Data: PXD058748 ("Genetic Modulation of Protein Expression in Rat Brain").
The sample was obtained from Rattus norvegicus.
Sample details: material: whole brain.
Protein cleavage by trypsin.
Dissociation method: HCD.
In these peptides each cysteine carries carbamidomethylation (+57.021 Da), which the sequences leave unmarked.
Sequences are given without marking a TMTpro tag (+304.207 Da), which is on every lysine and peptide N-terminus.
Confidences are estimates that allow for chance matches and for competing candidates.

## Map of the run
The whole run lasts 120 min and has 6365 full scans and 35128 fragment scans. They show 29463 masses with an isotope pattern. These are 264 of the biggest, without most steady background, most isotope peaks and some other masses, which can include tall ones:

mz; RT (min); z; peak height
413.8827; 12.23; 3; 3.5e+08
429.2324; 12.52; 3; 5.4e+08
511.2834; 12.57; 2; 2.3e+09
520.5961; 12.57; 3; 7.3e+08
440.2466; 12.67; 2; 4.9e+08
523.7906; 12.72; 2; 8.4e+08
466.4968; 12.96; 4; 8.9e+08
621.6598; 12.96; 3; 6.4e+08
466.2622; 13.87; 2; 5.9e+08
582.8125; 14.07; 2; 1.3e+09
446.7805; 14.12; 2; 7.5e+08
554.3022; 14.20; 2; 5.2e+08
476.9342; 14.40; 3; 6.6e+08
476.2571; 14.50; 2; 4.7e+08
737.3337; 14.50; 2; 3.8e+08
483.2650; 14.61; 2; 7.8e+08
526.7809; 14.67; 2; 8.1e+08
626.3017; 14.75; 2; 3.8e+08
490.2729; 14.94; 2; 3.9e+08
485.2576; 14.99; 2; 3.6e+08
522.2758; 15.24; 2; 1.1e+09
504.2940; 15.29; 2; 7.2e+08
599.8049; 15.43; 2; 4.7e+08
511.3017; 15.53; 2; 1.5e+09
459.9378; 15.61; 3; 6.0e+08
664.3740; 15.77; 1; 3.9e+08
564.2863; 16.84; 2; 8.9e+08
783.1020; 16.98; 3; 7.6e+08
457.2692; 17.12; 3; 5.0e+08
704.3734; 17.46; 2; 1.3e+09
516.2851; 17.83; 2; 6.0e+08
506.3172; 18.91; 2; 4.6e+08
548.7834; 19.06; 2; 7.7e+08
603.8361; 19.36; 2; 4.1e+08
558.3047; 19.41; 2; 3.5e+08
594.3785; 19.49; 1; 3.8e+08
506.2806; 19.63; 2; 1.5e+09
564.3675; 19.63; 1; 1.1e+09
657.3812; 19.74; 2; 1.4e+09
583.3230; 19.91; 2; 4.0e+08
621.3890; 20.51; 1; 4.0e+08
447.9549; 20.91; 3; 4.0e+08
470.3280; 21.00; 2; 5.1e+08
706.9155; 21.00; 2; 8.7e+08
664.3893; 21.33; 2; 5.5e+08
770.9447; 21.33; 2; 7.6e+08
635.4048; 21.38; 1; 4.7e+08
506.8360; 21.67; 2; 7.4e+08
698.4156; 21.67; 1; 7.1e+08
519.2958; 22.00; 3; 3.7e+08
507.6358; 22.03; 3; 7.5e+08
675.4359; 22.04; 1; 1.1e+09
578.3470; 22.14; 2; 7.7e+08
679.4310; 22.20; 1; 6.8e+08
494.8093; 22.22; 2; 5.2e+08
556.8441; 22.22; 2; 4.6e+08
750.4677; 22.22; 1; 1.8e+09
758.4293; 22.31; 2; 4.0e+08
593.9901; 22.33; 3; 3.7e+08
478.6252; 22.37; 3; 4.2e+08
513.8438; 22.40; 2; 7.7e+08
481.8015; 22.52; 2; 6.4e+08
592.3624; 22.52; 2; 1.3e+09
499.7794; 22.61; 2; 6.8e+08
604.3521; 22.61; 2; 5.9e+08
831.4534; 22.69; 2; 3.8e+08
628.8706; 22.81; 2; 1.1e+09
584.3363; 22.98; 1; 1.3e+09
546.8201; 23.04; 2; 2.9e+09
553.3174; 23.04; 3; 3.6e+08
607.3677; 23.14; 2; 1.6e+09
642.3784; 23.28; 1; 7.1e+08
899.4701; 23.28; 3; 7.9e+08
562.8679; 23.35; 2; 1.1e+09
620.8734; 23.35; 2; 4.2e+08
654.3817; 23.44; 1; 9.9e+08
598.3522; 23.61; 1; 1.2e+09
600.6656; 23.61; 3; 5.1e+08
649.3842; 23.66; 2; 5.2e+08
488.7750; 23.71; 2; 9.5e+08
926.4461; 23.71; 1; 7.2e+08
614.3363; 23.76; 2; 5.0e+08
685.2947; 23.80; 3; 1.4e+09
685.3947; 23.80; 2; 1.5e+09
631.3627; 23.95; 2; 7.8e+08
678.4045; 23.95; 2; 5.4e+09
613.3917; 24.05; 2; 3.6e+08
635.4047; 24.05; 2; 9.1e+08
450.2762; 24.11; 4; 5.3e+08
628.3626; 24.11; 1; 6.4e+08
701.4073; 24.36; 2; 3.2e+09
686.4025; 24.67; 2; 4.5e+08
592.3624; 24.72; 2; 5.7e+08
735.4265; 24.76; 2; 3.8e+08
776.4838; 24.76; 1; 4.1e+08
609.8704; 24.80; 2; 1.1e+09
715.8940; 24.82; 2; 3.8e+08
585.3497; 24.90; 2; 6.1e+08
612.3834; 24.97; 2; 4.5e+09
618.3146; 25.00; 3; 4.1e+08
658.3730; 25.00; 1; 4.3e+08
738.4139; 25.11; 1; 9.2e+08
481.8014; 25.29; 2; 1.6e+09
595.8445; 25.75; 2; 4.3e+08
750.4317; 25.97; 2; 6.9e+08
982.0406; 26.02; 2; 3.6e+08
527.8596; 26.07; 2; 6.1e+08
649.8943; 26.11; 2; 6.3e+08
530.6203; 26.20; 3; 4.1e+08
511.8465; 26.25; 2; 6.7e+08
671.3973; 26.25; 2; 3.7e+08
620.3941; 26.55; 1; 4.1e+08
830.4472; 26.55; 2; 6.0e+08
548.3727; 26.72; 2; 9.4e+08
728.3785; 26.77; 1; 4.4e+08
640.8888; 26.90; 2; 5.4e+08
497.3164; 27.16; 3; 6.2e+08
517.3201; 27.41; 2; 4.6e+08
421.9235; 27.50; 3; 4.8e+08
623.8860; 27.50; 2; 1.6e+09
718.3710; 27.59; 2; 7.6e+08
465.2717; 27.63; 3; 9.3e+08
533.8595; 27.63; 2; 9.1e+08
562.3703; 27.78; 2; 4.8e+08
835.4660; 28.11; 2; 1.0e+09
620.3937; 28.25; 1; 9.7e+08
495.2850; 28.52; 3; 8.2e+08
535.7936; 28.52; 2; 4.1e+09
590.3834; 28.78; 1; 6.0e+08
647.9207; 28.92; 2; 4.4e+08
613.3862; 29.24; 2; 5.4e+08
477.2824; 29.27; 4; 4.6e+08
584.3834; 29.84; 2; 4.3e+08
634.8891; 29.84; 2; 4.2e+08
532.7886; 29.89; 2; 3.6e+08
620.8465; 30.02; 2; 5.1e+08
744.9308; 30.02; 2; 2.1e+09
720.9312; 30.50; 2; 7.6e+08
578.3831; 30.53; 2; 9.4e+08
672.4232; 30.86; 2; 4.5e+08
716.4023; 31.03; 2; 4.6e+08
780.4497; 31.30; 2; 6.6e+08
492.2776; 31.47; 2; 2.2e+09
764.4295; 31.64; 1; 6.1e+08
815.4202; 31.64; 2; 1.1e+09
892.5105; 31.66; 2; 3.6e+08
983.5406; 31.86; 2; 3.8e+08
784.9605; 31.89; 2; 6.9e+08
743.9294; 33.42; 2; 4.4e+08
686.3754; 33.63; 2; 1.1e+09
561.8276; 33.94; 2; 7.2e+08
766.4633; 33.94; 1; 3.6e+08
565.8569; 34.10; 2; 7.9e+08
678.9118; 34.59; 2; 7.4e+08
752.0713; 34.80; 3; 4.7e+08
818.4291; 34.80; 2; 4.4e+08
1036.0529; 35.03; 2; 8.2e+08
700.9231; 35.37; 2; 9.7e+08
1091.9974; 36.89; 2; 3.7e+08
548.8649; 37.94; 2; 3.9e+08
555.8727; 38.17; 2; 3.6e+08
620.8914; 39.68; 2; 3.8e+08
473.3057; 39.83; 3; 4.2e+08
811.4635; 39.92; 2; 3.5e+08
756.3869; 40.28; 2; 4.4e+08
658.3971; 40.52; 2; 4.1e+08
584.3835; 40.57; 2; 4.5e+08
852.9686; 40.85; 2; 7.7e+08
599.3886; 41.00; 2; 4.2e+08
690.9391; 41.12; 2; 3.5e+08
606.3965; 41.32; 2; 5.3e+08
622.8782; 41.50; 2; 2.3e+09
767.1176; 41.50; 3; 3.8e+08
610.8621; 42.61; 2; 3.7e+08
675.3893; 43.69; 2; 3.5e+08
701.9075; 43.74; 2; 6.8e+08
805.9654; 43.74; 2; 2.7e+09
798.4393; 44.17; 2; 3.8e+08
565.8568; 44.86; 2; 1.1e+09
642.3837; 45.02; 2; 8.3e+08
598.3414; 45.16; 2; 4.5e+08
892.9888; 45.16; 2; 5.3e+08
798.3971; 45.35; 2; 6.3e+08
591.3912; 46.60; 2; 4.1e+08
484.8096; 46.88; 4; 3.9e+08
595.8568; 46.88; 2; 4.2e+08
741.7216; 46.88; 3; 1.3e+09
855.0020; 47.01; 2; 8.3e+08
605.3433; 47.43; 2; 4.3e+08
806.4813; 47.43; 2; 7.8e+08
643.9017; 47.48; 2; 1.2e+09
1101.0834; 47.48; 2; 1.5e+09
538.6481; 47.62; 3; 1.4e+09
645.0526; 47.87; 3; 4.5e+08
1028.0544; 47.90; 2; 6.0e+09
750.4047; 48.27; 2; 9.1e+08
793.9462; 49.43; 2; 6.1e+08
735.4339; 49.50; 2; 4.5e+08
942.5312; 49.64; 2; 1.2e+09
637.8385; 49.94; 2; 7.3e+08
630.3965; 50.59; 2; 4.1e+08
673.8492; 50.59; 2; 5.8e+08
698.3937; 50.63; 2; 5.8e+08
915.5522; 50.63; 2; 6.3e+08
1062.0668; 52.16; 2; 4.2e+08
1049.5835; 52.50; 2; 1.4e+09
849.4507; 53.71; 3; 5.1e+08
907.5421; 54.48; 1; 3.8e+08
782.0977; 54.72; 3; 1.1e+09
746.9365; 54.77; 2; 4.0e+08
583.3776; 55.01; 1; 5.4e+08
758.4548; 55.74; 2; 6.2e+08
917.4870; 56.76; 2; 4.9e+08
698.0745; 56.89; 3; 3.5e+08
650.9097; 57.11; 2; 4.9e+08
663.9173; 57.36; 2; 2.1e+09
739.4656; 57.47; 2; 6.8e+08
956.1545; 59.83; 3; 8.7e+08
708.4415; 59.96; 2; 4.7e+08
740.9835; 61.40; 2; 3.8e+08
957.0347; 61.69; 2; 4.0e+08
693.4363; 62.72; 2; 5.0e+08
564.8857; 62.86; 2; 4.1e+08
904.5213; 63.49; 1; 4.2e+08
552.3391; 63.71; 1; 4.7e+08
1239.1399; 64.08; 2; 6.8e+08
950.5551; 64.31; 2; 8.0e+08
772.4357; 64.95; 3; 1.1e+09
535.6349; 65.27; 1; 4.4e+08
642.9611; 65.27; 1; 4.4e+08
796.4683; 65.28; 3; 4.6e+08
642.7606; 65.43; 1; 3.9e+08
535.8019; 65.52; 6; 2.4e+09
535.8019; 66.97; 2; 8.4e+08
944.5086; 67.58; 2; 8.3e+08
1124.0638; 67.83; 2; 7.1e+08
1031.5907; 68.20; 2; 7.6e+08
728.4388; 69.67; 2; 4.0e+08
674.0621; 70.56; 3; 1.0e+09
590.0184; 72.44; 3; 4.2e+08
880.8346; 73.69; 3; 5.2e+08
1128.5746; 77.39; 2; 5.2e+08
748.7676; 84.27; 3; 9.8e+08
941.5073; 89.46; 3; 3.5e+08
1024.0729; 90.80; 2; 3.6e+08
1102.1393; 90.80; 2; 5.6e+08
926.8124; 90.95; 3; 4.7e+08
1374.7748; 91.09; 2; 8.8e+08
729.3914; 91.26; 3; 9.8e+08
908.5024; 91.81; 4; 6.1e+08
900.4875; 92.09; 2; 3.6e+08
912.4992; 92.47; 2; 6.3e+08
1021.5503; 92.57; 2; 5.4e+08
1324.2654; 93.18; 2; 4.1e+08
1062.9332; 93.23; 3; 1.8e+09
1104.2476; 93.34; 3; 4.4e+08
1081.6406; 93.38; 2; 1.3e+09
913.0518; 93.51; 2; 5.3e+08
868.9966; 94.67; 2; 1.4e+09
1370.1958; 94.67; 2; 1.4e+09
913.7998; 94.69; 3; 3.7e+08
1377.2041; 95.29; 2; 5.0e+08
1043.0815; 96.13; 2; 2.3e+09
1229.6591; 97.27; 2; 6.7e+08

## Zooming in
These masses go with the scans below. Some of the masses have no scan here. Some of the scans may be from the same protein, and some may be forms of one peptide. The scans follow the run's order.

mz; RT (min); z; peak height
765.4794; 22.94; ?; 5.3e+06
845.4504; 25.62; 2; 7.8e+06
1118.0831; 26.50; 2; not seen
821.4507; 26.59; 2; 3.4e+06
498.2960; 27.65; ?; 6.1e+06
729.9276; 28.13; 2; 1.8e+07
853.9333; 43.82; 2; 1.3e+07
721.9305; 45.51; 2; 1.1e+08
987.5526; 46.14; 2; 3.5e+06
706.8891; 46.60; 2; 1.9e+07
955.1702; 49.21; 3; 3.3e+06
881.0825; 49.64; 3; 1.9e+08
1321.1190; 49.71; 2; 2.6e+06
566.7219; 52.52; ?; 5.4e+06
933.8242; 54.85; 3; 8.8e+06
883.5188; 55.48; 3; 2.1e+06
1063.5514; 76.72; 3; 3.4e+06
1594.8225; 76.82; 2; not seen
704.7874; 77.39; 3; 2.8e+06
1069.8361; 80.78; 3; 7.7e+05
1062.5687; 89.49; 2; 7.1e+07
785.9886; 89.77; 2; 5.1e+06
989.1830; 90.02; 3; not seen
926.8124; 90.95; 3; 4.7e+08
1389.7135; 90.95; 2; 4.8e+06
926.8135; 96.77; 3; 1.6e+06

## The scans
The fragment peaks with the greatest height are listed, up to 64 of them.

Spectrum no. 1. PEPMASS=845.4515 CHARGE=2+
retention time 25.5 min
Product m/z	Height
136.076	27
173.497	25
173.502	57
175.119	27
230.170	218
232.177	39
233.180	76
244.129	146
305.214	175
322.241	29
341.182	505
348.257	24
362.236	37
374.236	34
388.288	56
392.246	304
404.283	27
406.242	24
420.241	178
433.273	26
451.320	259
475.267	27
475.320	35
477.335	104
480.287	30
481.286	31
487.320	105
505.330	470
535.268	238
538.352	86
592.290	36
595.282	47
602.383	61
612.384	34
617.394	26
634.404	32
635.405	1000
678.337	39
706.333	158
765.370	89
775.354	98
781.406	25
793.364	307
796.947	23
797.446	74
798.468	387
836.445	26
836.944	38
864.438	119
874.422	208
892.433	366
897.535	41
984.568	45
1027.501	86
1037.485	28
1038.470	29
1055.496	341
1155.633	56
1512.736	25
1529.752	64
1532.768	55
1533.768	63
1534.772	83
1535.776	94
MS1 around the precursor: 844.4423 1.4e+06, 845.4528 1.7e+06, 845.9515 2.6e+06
Top hit: DDGNSVYPSK (99%)
Peak annotations:
635.405  y3
798.468  y4
892.433  b6
1055.496  b7
793.364  b5
392.246  a1
451.320  y1
535.268  b2
874.422  b6-H2O
420.241  b1
305.214  whole tag
706.333  b4
864.438  a6
775.354  b5-H2O
765.370  a5
538.352  y2
1027.501  a7
1155.633  y8
984.568  y6
897.535  y5
678.337  a4
836.944  precursor-NH3++
592.290  b3
1038.470  b7-NH3
1037.485  b7-H2O
136.076  imm(Y)
617.394  y3-H2O
836.445  precursor-H2O++

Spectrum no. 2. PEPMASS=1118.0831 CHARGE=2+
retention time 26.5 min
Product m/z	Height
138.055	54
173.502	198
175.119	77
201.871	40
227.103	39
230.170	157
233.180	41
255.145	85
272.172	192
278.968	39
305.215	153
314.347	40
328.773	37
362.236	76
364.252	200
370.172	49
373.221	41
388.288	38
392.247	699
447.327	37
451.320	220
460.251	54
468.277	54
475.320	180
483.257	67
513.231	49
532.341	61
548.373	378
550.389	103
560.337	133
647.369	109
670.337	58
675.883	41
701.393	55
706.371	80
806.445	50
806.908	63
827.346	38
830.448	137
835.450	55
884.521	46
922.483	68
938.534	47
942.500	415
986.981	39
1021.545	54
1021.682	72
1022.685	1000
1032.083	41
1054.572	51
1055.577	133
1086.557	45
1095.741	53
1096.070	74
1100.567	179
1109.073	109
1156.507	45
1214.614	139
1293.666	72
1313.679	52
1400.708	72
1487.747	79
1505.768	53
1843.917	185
Top hit: SPASTSSVNGTPGSQLSTPR (99%)
Peak annotations:
392.247  b1
942.500  y9
364.252  a1
272.172  y2
1843.917  y19
1100.567  y11
305.215  whole tag
1214.614  y12
560.337  b3
1109.073  precursor-H2O++
647.369  b4
255.145  y2-NH3
1487.747  y15
175.119  y1
1293.666  b11
1400.708  y14
922.483  b7
483.257  internal-PGSQL
532.341  a3
835.450  b6
701.393  y6
1021.545  b8
460.251  y4
1313.679  y13
370.172  internal-NGTP
373.221  y3

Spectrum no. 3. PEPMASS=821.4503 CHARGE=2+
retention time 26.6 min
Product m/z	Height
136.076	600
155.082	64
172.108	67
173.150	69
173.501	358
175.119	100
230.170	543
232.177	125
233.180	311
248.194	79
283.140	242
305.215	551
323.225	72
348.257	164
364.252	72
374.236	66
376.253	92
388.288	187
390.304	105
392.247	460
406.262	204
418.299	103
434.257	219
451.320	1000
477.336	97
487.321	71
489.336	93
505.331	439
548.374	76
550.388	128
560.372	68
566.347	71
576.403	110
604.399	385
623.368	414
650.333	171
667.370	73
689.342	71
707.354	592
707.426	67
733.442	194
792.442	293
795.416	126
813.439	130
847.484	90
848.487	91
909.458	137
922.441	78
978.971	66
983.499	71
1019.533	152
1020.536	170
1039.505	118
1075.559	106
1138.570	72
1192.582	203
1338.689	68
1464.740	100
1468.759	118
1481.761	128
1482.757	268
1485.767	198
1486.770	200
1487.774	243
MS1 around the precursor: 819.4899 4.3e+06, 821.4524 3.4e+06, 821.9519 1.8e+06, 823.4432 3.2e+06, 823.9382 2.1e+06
Top hit: SLVENGDGDK (99%)
Peak annotations:
451.320  y1
305.215  whole tag
392.247  b1
505.331  b2
623.368  y3
604.399  b3
733.442  b4
1020.536  b7 isotope
1019.533  b7
909.458  y6
795.416  y5
576.403  a3
477.336  a2
848.487  b5 isotope
847.484  b5
364.252  a1
487.321  b2-H2O
566.347  y2

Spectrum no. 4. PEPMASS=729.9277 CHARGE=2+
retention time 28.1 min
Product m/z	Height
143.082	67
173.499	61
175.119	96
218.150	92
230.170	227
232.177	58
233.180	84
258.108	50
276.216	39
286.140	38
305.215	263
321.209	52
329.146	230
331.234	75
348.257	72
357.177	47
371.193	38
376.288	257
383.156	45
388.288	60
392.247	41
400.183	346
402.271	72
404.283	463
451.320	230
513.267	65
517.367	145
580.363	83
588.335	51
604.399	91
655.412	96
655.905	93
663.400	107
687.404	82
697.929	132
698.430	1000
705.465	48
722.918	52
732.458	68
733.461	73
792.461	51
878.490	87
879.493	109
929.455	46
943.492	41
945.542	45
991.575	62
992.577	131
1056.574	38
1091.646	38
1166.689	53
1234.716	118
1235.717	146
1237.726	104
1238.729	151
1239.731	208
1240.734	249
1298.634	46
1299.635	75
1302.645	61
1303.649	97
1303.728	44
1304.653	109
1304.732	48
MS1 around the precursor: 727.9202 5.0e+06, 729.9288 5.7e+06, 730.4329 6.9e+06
Top hit: VLSQM[Oxidation]EK (99%)
Peak annotations:
404.283  b1
305.215  whole tag
376.288  a1
451.320  y1
517.367  b2
697.929  precursor-CH4SO++
879.493  b5
663.400  y3-CH4SO
604.399  b3
878.490  y5-CH4SO
580.363  y2
732.458  b4
991.575  y6-CH4SO

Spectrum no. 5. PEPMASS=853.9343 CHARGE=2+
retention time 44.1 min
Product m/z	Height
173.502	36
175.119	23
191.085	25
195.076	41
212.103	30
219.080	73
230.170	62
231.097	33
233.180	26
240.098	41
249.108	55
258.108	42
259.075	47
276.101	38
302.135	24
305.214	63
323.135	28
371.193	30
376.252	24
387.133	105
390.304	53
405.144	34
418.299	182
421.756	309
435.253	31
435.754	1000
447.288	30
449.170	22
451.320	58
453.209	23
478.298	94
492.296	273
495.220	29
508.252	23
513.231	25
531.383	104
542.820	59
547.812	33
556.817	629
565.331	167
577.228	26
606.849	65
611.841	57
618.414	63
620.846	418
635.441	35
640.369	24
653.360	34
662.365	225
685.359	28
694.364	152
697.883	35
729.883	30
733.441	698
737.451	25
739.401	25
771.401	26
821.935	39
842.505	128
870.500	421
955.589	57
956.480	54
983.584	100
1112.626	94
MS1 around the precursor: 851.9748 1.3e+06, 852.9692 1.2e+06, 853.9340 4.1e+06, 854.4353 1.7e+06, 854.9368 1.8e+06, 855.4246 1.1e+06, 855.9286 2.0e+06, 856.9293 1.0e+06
Top hit: LLSDHIEQM[Oxidation]ATE (99%)
Peak annotations:
733.441  b4
556.817  b7++
870.500  b5
620.846  b8++
492.296  b6++
418.299  b1
694.364  b9++
842.505  a5
387.133  internal-EQM[Oxidation]-H2O
531.383  b2
983.584  b6
1112.626  b7
219.080  internal-M[Oxidation]A
305.214  whole tag
618.414  b3
611.841  b8-H2O++
955.589  a6
249.108  y2
390.304  a1
258.108  internal-EQ
240.098  internal-EQ-H2O
821.935  precursor-CH4SO++
276.101  internal-QM[Oxidation]
405.144  internal-EQM[Oxidation]
231.097  y2-H2O
547.812  b7-H2O++
729.883  b10++
371.193  internal-IEQ
495.220  internal-DHIE
685.359  b9-H2O++
771.401  b11-H2O++
577.228  y5-H2O
191.085  internal-M[Oxidation]A-CO
302.135  y3-H2O
453.209  internal-LSDH
508.252  internal-HIEQ
449.170  y4-H2O

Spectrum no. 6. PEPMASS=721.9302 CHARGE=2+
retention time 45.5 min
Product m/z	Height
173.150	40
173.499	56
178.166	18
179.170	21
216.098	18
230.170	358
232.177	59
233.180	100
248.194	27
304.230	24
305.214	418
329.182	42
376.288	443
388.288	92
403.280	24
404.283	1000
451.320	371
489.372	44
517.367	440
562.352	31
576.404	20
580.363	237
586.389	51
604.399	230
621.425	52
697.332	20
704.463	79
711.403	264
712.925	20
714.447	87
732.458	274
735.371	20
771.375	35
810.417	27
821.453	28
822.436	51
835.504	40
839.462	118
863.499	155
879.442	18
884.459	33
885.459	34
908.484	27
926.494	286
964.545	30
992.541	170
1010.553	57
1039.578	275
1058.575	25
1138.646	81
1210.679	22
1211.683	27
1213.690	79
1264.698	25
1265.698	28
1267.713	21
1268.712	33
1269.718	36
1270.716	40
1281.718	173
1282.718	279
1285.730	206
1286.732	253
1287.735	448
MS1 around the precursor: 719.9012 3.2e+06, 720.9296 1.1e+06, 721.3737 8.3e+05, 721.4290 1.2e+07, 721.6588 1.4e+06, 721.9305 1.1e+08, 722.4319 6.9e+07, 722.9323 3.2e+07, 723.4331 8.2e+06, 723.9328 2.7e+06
Compared with scan 4, this peptide measures about 15.99 Da lighter. Shared peaks include scan 4's b1, b2, b3, b4, y1 and y2. Moved by the same mass: scan 4's b5 to 863.499.
Top hit: VLSQMEK (99%)
Peak annotations:
404.283  b1
376.288  a1
517.367  b2
305.214  whole tag
451.320  y1
926.494  y5
1039.578  y6
732.458  b4
711.403  y3
580.363  y2
604.399  b3
992.541  b6
863.499  b5
839.462  y4
714.447  b4-H2O
704.463  a4
822.436  y4-NH3
586.389  b3-H2O
489.372  a2
329.182  internal-LSQ
835.504  a5
562.352  y2-H2O
964.545  a6
821.453  y4-H2O
908.484  y5-H2O
576.404  a3
712.925  precursor-H2O++
216.098  internal-SQ

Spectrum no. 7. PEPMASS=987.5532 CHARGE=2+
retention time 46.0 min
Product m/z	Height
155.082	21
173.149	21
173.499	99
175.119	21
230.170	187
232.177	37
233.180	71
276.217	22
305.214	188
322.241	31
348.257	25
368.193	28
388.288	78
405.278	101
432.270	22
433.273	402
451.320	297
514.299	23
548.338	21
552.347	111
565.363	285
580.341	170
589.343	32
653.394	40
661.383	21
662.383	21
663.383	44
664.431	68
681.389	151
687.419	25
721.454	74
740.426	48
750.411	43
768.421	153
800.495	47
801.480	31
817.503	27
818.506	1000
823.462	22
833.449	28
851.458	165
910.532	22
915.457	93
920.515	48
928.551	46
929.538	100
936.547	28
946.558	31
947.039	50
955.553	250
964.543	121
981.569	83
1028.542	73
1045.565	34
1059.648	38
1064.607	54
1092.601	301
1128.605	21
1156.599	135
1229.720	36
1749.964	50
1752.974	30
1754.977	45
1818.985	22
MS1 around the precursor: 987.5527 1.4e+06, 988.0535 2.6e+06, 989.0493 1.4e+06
Top hit: QFTSM[Oxidation]LQPGVNK (99%)
Peak annotations:
818.506  y5
433.273  b1
1092.601  b7-CH4SO
451.320  y1
565.363  y2
955.553  precursor-CH4SO++
305.214  whole tag
580.341  b2
851.458  b5-CH4SO
768.421  b4
681.389  b3
1156.599  b7
964.543  b6-CH4SO
552.347  a2
405.278  a1
929.538  y6-NH3
915.457  b5
721.454  y4
1028.542  b6
664.431  y3
740.426  a4
663.383  b3-H2O
750.411  b4-H2O
653.394  a3
1059.648  y7
1229.720  y9-CH4SO
946.558  y6
801.480  y5-NH3
368.193  internal-PGVN
548.338  y2-NH3
1128.605  a7
155.082  internal-PG

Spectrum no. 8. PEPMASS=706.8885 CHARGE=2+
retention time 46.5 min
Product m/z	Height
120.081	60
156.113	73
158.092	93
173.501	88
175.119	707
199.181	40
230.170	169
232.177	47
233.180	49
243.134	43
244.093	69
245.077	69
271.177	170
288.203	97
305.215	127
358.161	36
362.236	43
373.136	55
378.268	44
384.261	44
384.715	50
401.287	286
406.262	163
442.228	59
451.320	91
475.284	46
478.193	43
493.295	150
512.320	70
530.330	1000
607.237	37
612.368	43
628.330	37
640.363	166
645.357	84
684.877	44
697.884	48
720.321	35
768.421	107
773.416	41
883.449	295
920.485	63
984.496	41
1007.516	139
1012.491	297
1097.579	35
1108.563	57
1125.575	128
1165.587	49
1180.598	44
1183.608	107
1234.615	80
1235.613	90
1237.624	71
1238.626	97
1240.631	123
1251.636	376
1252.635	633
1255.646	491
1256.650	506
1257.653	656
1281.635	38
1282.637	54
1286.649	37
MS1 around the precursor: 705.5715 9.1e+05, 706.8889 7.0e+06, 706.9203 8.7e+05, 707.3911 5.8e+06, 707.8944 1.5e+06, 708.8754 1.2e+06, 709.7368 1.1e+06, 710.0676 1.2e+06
Top hit: TSFQDELIR (99%)
Peak annotations:
530.330  y4
175.119  y1
1012.491  b6
883.449  b5
401.287  y3
271.177  y2-NH3
640.363  b3
406.262  b1
493.295  b2
1007.516  y8
1125.575  b7
305.215  whole tag
768.421  b4
288.203  y2
158.092  y1-NH3
645.357  y5
512.320  y4-H2O
244.093  internal-QD
245.077  internal-DE
920.485  y7
120.081  imm(F)
373.136  internal-QDE
697.884  precursor-H2O++
475.284  b2-H2O
378.268  a1
384.261  y3-NH3
478.193  internal-SFQD
243.134  internal-EL
612.368  a3
984.496  a6
773.416  y6
628.330  y5-NH3
358.161  internal-DEL
1097.579  a7

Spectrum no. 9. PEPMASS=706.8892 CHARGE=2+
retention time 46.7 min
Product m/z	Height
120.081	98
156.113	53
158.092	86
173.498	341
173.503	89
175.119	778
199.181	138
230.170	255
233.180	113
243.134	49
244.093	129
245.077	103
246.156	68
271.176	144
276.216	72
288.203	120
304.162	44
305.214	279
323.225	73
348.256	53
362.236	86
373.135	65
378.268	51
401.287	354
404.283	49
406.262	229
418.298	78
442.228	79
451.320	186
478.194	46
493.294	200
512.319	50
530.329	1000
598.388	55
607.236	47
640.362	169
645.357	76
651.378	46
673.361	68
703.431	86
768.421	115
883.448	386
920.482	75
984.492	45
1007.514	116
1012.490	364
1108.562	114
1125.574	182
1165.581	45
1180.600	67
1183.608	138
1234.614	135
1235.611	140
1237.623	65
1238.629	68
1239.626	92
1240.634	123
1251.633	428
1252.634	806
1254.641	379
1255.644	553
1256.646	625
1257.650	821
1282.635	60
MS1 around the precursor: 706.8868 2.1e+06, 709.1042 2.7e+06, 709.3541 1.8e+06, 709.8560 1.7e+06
Same precursor as scan 8 and at about the same time. The peaks in common include that scan's b7, y1, y2, y3, y4, y5, y7 and y8.
Top hit: TSFQDELIR (99%)
Peak annotations:
530.329  y4
175.119  y1
883.448  b5
1012.490  b6
401.287  y3
305.214  whole tag
406.262  b1
493.294  b2
1125.574  b7
640.362  b3
271.176  y2-NH3
288.203  y2
1007.514  y8
768.421  b4
120.081  imm(F)
158.092  y1-NH3
645.357  y5
920.482  y7
373.135  internal-QDE
378.268  a1
512.319  y4-H2O
478.194  internal-SFQD
984.492  a6

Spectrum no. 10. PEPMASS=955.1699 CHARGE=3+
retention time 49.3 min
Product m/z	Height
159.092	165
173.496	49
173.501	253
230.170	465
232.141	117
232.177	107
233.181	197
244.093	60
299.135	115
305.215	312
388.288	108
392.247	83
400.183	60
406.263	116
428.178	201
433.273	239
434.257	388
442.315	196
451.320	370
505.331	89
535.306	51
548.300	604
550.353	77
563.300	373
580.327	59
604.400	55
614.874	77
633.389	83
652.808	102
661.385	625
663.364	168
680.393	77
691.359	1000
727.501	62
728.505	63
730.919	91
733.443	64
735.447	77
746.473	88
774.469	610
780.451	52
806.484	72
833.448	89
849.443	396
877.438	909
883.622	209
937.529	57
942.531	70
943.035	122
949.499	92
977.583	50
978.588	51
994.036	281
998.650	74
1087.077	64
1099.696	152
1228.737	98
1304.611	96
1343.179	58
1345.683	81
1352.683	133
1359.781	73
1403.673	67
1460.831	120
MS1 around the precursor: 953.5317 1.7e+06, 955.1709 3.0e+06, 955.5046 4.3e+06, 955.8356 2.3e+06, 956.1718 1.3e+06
Top hit: EEQWPSNEVTMETDKK (99%)
Peak annotations:
691.359  b3
877.438  b4
849.443  a4
434.257  b1
563.300  b2
451.320  y1
305.215  whole tag
994.036  y12++
883.622  y2
428.178  internal-PSNE
442.315  y2++
663.364  a3
159.092  imm(W)
1099.696  y4
1460.831  y7
406.263  a1
299.135  internal-PSN
1228.737  y5
1304.611  b8
949.499  precursor-NH3+++
730.919  y7++
550.353  y4++
614.874  y5++
680.393  y6++
998.650  y3
1359.781  y6
1403.673  b9
1087.077  y13++
244.093  internal-NE
780.451  y8++
535.306  a2

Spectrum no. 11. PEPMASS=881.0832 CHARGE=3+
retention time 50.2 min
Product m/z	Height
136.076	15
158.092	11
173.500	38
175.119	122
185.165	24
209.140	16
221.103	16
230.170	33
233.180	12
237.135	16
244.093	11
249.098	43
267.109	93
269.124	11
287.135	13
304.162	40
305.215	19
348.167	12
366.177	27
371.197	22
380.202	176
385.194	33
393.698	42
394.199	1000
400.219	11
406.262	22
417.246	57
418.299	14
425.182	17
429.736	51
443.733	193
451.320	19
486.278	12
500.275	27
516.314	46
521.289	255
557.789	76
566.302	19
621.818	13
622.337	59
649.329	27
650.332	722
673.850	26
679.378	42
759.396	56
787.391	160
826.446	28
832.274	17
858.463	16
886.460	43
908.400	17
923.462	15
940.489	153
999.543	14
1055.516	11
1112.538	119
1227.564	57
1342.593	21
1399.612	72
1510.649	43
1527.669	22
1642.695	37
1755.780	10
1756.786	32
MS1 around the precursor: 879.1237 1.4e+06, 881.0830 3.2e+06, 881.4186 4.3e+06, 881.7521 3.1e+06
Top hit: TDEHVIDQGDDGDNFYVIER (99%)
Peak annotations:
394.199  b4++
650.332  b3
521.289  b2
443.733  b5++
787.391  b4
940.489  y7
175.119  y1
1112.538  y9
267.109  internal-EH
557.789  b7++
1399.612  y12
622.337  a3
417.246  y3
1227.564  y10
759.396  a4
516.314  y4
249.098  internal-EH-H2O
886.460  b5
1510.649  y13-NH3
679.378  y5
304.162  y2
1642.695  y14
385.194  b4-H2O++
826.446  y6
500.275  b6++
366.177  internal-EHV
1527.669  y13
406.262  b1
1342.593  y11
305.215  whole tag
425.182  internal-NFY
908.400  b14++
237.135  internal-HV
209.140  internal-HV-CO
858.463  a5
136.076  imm(Y)
923.462  y7-NH3
999.543  b6
621.818  b8++
287.135  y2-NH3
348.167  internal-EHV-H2O
158.092  y1-NH3
1055.516  y8
244.093  internal-DQ
400.219  y3-NH3
1755.780  y15

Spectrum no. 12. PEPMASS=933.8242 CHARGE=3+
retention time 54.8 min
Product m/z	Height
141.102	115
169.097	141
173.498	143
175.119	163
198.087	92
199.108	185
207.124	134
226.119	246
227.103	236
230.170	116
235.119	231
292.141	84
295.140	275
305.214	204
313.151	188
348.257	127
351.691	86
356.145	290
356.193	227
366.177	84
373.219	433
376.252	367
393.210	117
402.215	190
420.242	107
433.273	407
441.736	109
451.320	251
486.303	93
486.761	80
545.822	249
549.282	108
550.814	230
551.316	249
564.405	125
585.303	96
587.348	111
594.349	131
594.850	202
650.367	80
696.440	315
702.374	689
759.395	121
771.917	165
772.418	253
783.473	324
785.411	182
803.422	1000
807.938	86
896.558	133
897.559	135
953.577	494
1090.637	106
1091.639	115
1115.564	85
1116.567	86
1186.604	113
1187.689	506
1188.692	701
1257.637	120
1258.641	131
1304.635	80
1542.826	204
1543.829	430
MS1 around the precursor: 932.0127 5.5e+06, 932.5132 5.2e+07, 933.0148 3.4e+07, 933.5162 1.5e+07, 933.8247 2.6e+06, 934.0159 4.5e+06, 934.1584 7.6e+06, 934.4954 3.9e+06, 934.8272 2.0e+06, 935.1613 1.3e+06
Top hit: AGPGDTPAGSAAPEEPHGLSPLLPTR (99%)
Peak annotations:
803.422  b6
1188.692  y11 isotope
702.374  b5
1187.689  y11
953.577  y9
373.219  y3
433.273  b2
376.252  b1
783.473  y7
696.440  y6
356.145  internal-PEE
772.418  y14++ isotope
545.822  y10++
226.119  internal-PAG
227.103  internal-PE
235.119  internal-PH
356.193  y3-NH3
305.214  whole tag
1542.826  y14
313.151  internal-PAGS
199.108  internal-TP
785.411  b6-H2O
771.917  y14++
175.119  y1
169.097  internal-PA
897.559  y8 isotope
207.124  internal-PH-CO
896.558  y8
594.349  y11++
1258.641  b12 isotope
348.257  a1
1257.637  b12
141.102  internal-PA-CO
1091.639  y10 isotope
1186.604  b11
587.348  b4
1090.637  y10
486.303  y4
1116.567  b10 isotope
1115.564  b10
292.141  internal-PHG

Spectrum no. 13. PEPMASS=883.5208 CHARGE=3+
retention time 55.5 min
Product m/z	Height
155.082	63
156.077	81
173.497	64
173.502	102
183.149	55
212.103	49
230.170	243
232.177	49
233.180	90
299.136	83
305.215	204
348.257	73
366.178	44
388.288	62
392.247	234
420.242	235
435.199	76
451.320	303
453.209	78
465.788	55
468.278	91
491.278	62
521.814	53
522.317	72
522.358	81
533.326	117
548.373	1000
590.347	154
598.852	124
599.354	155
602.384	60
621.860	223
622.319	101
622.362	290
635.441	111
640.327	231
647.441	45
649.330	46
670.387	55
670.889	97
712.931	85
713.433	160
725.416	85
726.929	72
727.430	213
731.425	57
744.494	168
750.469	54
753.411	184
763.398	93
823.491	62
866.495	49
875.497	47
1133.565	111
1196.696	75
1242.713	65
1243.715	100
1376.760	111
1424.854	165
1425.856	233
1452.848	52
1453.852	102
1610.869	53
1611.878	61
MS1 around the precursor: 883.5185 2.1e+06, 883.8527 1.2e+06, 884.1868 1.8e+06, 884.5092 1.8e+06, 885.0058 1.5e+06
Top hit: RSPLATPTGGPLPGPGGSPVPK (90%)
Peak annotations:
548.373  y2
451.320  y1
622.362  b10++ isotope
1425.856  a12 isotope
621.860  b10++
305.215  whole tag
744.494  y4
1424.854  a12
599.354  y10++ isotope
598.852  y10++
1243.715  b10 isotope
299.136  internal-PGGS
453.209  internal-PGPGGS
1196.696  y10
726.929  b12++
1242.713  b10
670.387  b11++
465.788  b6++
521.814  y8++
1452.848  b12
212.103  internal-GGP
647.441  y3
366.178  internal-PGPGG

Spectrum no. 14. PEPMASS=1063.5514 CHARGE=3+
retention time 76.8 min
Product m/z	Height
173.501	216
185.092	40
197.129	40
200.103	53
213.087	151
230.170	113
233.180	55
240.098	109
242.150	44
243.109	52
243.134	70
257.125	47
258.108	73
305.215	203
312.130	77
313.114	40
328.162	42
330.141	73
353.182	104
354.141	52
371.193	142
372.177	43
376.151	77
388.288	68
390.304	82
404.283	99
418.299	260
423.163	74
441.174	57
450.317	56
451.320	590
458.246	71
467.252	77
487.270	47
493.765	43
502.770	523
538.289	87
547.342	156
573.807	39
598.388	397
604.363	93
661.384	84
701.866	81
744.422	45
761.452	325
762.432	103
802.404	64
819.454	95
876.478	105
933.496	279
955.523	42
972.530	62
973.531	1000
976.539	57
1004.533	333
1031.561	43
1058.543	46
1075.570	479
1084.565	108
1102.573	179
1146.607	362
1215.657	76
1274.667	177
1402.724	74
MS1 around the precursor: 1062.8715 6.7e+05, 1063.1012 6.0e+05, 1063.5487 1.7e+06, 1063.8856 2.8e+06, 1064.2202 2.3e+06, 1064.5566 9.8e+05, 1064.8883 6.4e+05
Top hit: IEGGTGNAAAQQNSLEQLEPDYFK (99%)
Peak annotations:
973.531  y5
451.320  y1
1075.570  b9
598.388  y2
1146.607  b10
1004.533  b8
761.452  y3
933.496  b7
418.299  b1
305.215  whole tag
1102.573  y6
1274.667  b11
547.342  b2
213.087  internal-PD
371.193  internal-LEQ
240.098  internal-EQ-H2O
1084.565  y6-H2O
876.478  y4
353.182  internal-LEQ-H2O
762.432  b5
819.454  b6
604.363  b3
661.384  b4
390.304  a1
312.130  internal-QNS-H2O
376.151  internal-PDY
1215.657  y7
1402.724  b12
330.141  internal-QNS
258.108  internal-EQ
243.134  internal-LE
976.539  a8
200.103  internal-AQ
243.109  internal-QN
257.125  internal-QQ
487.270  y5++
1058.543  b9-NH3
744.422  b5-H2O
242.150  internal-QL
955.523  y5-H2O
328.162  internal-AQQ
185.092  internal-PD-CO

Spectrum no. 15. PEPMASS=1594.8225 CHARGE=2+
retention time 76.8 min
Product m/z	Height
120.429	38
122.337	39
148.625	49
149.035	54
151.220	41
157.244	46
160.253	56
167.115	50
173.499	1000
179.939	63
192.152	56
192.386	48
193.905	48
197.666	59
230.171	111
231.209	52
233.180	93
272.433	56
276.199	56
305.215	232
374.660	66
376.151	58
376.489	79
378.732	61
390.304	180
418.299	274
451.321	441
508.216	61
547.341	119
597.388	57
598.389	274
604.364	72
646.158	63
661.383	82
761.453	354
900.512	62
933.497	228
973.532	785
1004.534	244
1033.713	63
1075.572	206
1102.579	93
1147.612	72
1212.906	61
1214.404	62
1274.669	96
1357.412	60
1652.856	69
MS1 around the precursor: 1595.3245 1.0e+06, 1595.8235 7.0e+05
Same neutral mass as scan 14, at another charge and at about the same time. Recurring here: that scan's b8, b9, b11, y1, y2, y3, y5 and y6.
Top hit: IEGGTGNAAAQQNSLEQLEPDYFK (99%)
Peak annotations:
973.532  y5
451.321  y1
761.453  y3
418.299  b1
598.389  y2
1004.534  b8
305.215  whole tag
933.497  b7
1075.572  b9
390.304  a1
547.341  b2
1274.669  b11
1102.579  y6
661.383  b4
604.364  b3
376.151  internal-PDY

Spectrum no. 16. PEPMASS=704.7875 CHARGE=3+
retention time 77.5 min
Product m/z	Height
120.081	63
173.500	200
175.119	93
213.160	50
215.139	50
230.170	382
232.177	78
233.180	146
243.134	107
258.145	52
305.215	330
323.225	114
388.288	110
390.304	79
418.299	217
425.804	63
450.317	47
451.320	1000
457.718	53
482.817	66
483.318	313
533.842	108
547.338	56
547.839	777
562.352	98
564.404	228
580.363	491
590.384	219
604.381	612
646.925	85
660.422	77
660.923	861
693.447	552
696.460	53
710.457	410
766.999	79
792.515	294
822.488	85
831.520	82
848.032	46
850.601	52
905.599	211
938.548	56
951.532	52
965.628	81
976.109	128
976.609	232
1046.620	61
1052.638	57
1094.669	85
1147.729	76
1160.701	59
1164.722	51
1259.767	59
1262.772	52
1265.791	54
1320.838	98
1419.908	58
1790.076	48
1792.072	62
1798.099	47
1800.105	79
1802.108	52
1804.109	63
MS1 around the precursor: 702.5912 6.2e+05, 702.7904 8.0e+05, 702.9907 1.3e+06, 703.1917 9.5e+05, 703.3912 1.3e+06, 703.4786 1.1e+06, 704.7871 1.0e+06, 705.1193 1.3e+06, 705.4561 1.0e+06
Top hit: LKDEILVIEK (99%)
Peak annotations:
451.320  y1
660.923  b6++
547.839  b4++
604.381  b5++
693.447  y3
580.363  y2
710.457  b7++
305.215  whole tag
483.318  b3++
792.515  y4
418.299  b1
905.599  y5
243.134  internal-EI
1320.838  b6
562.352  y2-H2O
1094.669  b4
831.520  b9++
965.628  b3
766.999  b8++
390.304  a1
1147.729  y7
425.804  b2++
1419.908  b7
850.601  b2
213.160  internal-LV
215.139  internal-EI-CO
848.032  y9++

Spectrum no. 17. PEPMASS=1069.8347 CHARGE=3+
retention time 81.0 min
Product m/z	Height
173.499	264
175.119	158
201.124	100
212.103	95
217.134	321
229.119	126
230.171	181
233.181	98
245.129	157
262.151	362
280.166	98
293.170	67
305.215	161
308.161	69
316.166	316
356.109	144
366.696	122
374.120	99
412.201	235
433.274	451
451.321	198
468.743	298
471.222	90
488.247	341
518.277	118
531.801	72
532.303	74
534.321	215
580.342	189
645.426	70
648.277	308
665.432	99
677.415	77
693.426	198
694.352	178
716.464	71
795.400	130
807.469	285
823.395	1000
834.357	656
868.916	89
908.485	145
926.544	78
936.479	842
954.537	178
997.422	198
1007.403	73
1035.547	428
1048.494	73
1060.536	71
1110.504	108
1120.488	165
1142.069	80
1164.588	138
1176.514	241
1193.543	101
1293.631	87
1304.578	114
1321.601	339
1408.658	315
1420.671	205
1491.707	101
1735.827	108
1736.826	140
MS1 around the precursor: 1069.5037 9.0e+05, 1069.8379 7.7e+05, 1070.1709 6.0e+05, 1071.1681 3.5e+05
Top hit: QTCEIVEEDPFAVQM[Oxidation]IYWCPESR (99%)
Peak annotations:
823.395  b4
936.479  b5
834.357  y6
433.274  b1
1035.547  b6
262.151  y2
488.247  y4
1321.601  y10-CH4SO
217.134  internal-PF-CO
316.166  internal-PFA
1408.658  b9
648.277  y5
534.321  b2
1420.671  y11-CH4SO
997.422  y7
694.352  b3
305.215  whole tag
175.119  y1
245.129  internal-PF
908.485  a5
356.109  internal-EED-H2O
1736.826  y14-CH4SO isotope
1164.588  b7
795.400  a4
229.119  internal-VE
1110.504  y8
1735.827  y14-CH4SO
1193.543  y9-CH4SO
1491.707  y12-CH4SO
201.124  internal-VE-CO
374.120  internal-EED
471.222  y4-NH3
1293.631  b8
1048.494  precursor-CH4SO+++

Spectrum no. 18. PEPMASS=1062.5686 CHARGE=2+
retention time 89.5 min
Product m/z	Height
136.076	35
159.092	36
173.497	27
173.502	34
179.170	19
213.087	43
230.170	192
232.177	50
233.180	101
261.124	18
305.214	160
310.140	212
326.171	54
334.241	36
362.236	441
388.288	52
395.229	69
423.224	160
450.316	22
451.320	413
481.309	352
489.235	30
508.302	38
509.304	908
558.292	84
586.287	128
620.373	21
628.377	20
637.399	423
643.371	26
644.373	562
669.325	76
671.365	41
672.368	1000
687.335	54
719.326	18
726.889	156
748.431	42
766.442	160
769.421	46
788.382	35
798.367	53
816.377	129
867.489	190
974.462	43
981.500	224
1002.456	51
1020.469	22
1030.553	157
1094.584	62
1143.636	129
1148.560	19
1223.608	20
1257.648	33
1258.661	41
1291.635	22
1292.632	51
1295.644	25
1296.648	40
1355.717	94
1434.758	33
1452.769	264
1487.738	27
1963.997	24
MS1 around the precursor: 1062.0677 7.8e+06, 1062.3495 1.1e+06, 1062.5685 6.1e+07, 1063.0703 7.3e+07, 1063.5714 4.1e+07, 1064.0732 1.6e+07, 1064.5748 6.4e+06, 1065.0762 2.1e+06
Top hit: GFYPPDIYTEWK (99%)
Peak annotations:
672.368  b3
509.304  b2
644.373  a3
362.236  b1
637.399  y2
451.320  y1
481.309  a2
1452.769  y9
981.500  b6
310.140  internal-PPD
867.489  y4
423.224  internal-PPDI
766.442  y3
305.214  whole tag
1030.553  y5
726.889  y9++
1143.636  y6
586.287  internal-PPDIY
1355.717  y8
1094.584  b7
326.171  internal-PDI
687.335  internal-PPDIYT
769.421  b4
213.087  internal-PD
748.431  y3-H2O
1258.661  y7
159.092  imm(W)
334.241  a1
136.076  imm(Y)
1257.648  b8
1434.758  y9-H2O
489.235  internal-PDIY
1487.738  b10
620.373  y2-NH3
261.124  internal-YP
719.326  internal-PDIYTE

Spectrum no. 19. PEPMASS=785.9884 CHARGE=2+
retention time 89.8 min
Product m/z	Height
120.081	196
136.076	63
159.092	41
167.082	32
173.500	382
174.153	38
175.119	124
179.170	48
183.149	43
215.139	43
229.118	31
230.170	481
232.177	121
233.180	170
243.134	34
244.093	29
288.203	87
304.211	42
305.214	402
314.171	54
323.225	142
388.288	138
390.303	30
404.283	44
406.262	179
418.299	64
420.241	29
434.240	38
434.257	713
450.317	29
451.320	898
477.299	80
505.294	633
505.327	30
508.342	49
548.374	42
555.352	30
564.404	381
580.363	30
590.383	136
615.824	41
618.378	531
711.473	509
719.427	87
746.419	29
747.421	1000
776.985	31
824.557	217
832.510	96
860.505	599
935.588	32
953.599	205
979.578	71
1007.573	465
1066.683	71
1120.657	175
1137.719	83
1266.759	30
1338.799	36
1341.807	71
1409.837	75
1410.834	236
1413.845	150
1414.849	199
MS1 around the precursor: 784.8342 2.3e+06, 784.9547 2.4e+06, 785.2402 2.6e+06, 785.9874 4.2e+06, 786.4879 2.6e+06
Top hit: EAIEIFLK (99%)
Peak annotations:
747.421  b4
451.320  y1
434.257  b1
505.294  b2
860.505  b5
618.378  b3
711.473  y3
1007.573  b6
305.214  whole tag
564.404  y2
824.557  y4
953.599  y5
120.081  imm(F)
406.262  a1
1120.657  b7
590.383  a3
832.510  a5
719.427  a4
1137.719  y7
477.299  y5++
979.578  a6
1066.683  y6
314.171  internal-AIE
215.139  internal-IE-CO
243.134  internal-IE
935.588  y5-H2O
776.985  precursor-H2O++

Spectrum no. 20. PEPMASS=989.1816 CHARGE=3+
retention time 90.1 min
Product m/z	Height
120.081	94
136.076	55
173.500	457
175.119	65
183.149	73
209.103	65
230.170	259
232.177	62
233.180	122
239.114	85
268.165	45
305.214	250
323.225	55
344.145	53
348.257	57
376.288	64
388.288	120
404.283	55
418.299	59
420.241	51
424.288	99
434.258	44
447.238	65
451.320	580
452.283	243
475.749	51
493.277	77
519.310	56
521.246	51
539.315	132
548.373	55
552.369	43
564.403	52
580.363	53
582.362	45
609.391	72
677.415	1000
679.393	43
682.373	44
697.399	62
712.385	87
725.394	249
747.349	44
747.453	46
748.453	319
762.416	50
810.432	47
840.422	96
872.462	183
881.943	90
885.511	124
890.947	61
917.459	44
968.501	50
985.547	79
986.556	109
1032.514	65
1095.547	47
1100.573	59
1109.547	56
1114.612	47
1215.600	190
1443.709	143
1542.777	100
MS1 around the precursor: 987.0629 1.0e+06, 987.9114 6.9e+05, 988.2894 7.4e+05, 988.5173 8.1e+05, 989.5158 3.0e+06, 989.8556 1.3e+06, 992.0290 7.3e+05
Top hit: FSWFIDDVEVHTAQTHAPEK (99%)
Peak annotations:
677.415  y3
451.320  y1
748.453  y4
305.214  whole tag
725.394  b3
452.283  b1
1215.600  b7
872.462  b4
1443.709  b9
539.315  b2
885.511  y5
986.556  y6
1542.777  b10
424.288  a1
840.422  b11++
120.081  imm(F)
881.943  b12-H2O++
712.385  y10++
239.114  internal-HT
985.547  b5
209.103  internal-HA
1032.514  b15-NH3++
447.238  internal-WFI
697.399  a3
890.947  b12++
1100.573  b6
1109.547  b16++
344.145  internal-IDD
580.363  y2
1114.612  y7
917.459  b13-H2O++
434.258  y5-H2O++

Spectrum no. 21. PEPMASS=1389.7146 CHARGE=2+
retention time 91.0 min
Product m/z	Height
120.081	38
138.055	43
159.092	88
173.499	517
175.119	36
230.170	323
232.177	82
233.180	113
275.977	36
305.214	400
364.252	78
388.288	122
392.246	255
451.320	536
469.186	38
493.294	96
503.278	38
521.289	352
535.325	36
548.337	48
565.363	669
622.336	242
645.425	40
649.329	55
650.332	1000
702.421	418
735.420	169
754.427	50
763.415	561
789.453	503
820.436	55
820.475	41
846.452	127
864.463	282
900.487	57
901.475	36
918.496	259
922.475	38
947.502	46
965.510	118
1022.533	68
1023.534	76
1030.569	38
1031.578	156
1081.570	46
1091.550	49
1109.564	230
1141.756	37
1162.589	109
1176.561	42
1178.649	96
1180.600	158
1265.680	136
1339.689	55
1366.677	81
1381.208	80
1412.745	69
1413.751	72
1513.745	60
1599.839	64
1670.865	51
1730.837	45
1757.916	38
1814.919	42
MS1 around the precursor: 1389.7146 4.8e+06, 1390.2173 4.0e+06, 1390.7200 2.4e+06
Top hit: SEEITTGSAWFSFLESHNK (99%)
Peak annotations:
650.332  b3
565.363  y2
763.415  b4
451.320  y1
789.453  y4
702.421  y3
305.214  whole tag
521.289  b2
864.463  b5
918.496  y5
392.246  b1
622.336  a3
1109.564  b8
735.420  a4
1180.600  b9
1031.578  y6
1265.680  y8
846.452  b5-H2O
965.510  b6
1162.589  b9-H2O
493.294  a2
1178.649  y7
159.092  imm(W)
1366.677  b10
1381.208  precursor-NH3++
364.252  a1
1023.534  b7 isotope
1413.751  y9 isotope
1412.745  y9
1022.533  b7
1513.745  b11
900.487  y5-H2O
1091.550  b8-H2O
548.337  y2-NH3
947.502  b6-H2O
1081.570  a8
503.278  b2-H2O
120.081  imm(F)
901.475  y5-NH3

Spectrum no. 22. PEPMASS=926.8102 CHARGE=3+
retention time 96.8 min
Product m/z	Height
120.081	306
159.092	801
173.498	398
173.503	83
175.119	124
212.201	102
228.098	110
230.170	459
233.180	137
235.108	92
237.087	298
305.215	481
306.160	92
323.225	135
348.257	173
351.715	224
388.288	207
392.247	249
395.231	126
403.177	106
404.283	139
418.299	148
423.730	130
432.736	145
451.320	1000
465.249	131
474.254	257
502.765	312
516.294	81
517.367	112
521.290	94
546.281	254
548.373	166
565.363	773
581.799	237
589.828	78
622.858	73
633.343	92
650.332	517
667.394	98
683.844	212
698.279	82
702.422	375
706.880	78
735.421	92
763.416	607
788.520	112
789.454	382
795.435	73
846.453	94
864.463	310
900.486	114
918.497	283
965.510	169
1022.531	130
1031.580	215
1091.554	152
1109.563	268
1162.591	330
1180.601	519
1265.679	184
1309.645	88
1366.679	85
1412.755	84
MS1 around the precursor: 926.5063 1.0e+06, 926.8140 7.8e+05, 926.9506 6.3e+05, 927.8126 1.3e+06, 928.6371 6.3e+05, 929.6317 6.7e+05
The same neutral mass as scan 21, in a different charge state, but 6 min later. Shared peaks include scan 21's y1, y2, y3, y4, y5, y6, y8 and y9.
Top hit: SEEITTGSAWFSFLESHNK (99%)
Peak annotations:
451.320  y1
159.092  imm(W)
565.363  y2
763.416  b4
1180.601  b9
650.332  b3
305.215  whole tag
789.454  y4
702.422  y3
1162.591  b9-H2O
864.463  b5
120.081  imm(F)
918.497  y5
1109.563  b8
392.247  b1
351.715  y3++
1031.580  y6
1265.679  y8
965.510  b6
1091.554  b8-H2O
1022.531  b7
395.231  y4++
900.486  y5-H2O
846.453  b5-H2O
521.290  b2
735.421  a4
235.108  internal-FS
633.343  y8++
1366.679  b10
1412.755  y9
516.294  y6++
706.880  y9++
589.828  y7++

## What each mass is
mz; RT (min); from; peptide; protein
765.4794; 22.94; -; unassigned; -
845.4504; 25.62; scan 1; DDGNSVYPSK; Hcn1
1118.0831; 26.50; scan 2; SPASTSSVNGTPGSQLSTPR; Dclk1
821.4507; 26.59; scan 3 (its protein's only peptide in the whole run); SLVENGDGDK; Pcgf2 (rests on one peptide)
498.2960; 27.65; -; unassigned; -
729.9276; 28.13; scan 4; VLSQM[Oxidation]EK; Got1
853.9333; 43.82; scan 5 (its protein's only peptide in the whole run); LLSDHIEQM[Oxidation]ATE; SBF1/SBF2 domain-containing protein (A6IZL7) (rests on one peptide)
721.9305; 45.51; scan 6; VLSQMEK; Got1
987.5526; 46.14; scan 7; QFTSM[Oxidation]LQPGVNK; Hcn1
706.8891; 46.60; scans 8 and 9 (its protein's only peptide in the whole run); TSFQDELIR; Map9 (rests on one peptide)
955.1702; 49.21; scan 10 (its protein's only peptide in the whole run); EEQWPSNEVTMETDKK; Fam114a2 (rests on one peptide)
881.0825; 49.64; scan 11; TDEHVIDQGDDGDNFYVIER; Prkar2a
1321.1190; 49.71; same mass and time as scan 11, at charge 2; TDEHVIDQGDDGDNFYVIER; Prkar2a
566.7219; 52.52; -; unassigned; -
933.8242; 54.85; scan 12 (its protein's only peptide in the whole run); AGPGDTPAGSAAPEEPHGLSPLLPTR; Kcnt1 (rests on one peptide)
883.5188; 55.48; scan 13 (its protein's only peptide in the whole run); RSPLATPTGGPLPGPGGSPVPK; Apc2 (rests on one peptide)
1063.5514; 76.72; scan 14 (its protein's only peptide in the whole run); IEGGTGNAAAQQNSLEQLEPDYFK; Ebag9 (rests on one peptide)
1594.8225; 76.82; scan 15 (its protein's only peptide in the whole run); IEGGTGNAAAQQNSLEQLEPDYFK; Ebag9 (rests on one peptide)
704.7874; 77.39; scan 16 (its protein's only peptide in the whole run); LKDEILVIEK; Snx25 (rests on one peptide)
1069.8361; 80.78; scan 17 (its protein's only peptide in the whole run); QTCEIVEEDPFAVQM[Oxidation]IYWCPESR; Stxbp5l (rests on one peptide)
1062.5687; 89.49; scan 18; GFYPPDIYTEWK; Igg-2a
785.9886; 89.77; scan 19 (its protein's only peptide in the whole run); EAIEIFLK; Gbp2 (rests on one peptide)
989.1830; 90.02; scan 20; FSWFIDDVEVHTAQTHAPEK; Igg-2a
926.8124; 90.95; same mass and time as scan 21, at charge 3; SEEITTGSAWFSFLESHNK; Pea15
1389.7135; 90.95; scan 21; SEEITTGSAWFSFLESHNK; Pea15
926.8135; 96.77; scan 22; SEEITTGSAWFSFLESHNK; Pea15

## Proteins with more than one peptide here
- Scans 1 and 7: 2 peptides of Potassium/sodium hyperpolarization-activated cyclic nucleotide-gated channel 1 (Hcn1, Q9JKB0). These scans cover residues 15-24 and 86-97 of its 902 residues.
- Scans 18 and 20: 2 peptides of Ig gamma-2A chain C region (Igg-2a, P20760). These scans cover residues 150-169 and 246-257 of its 322 residues.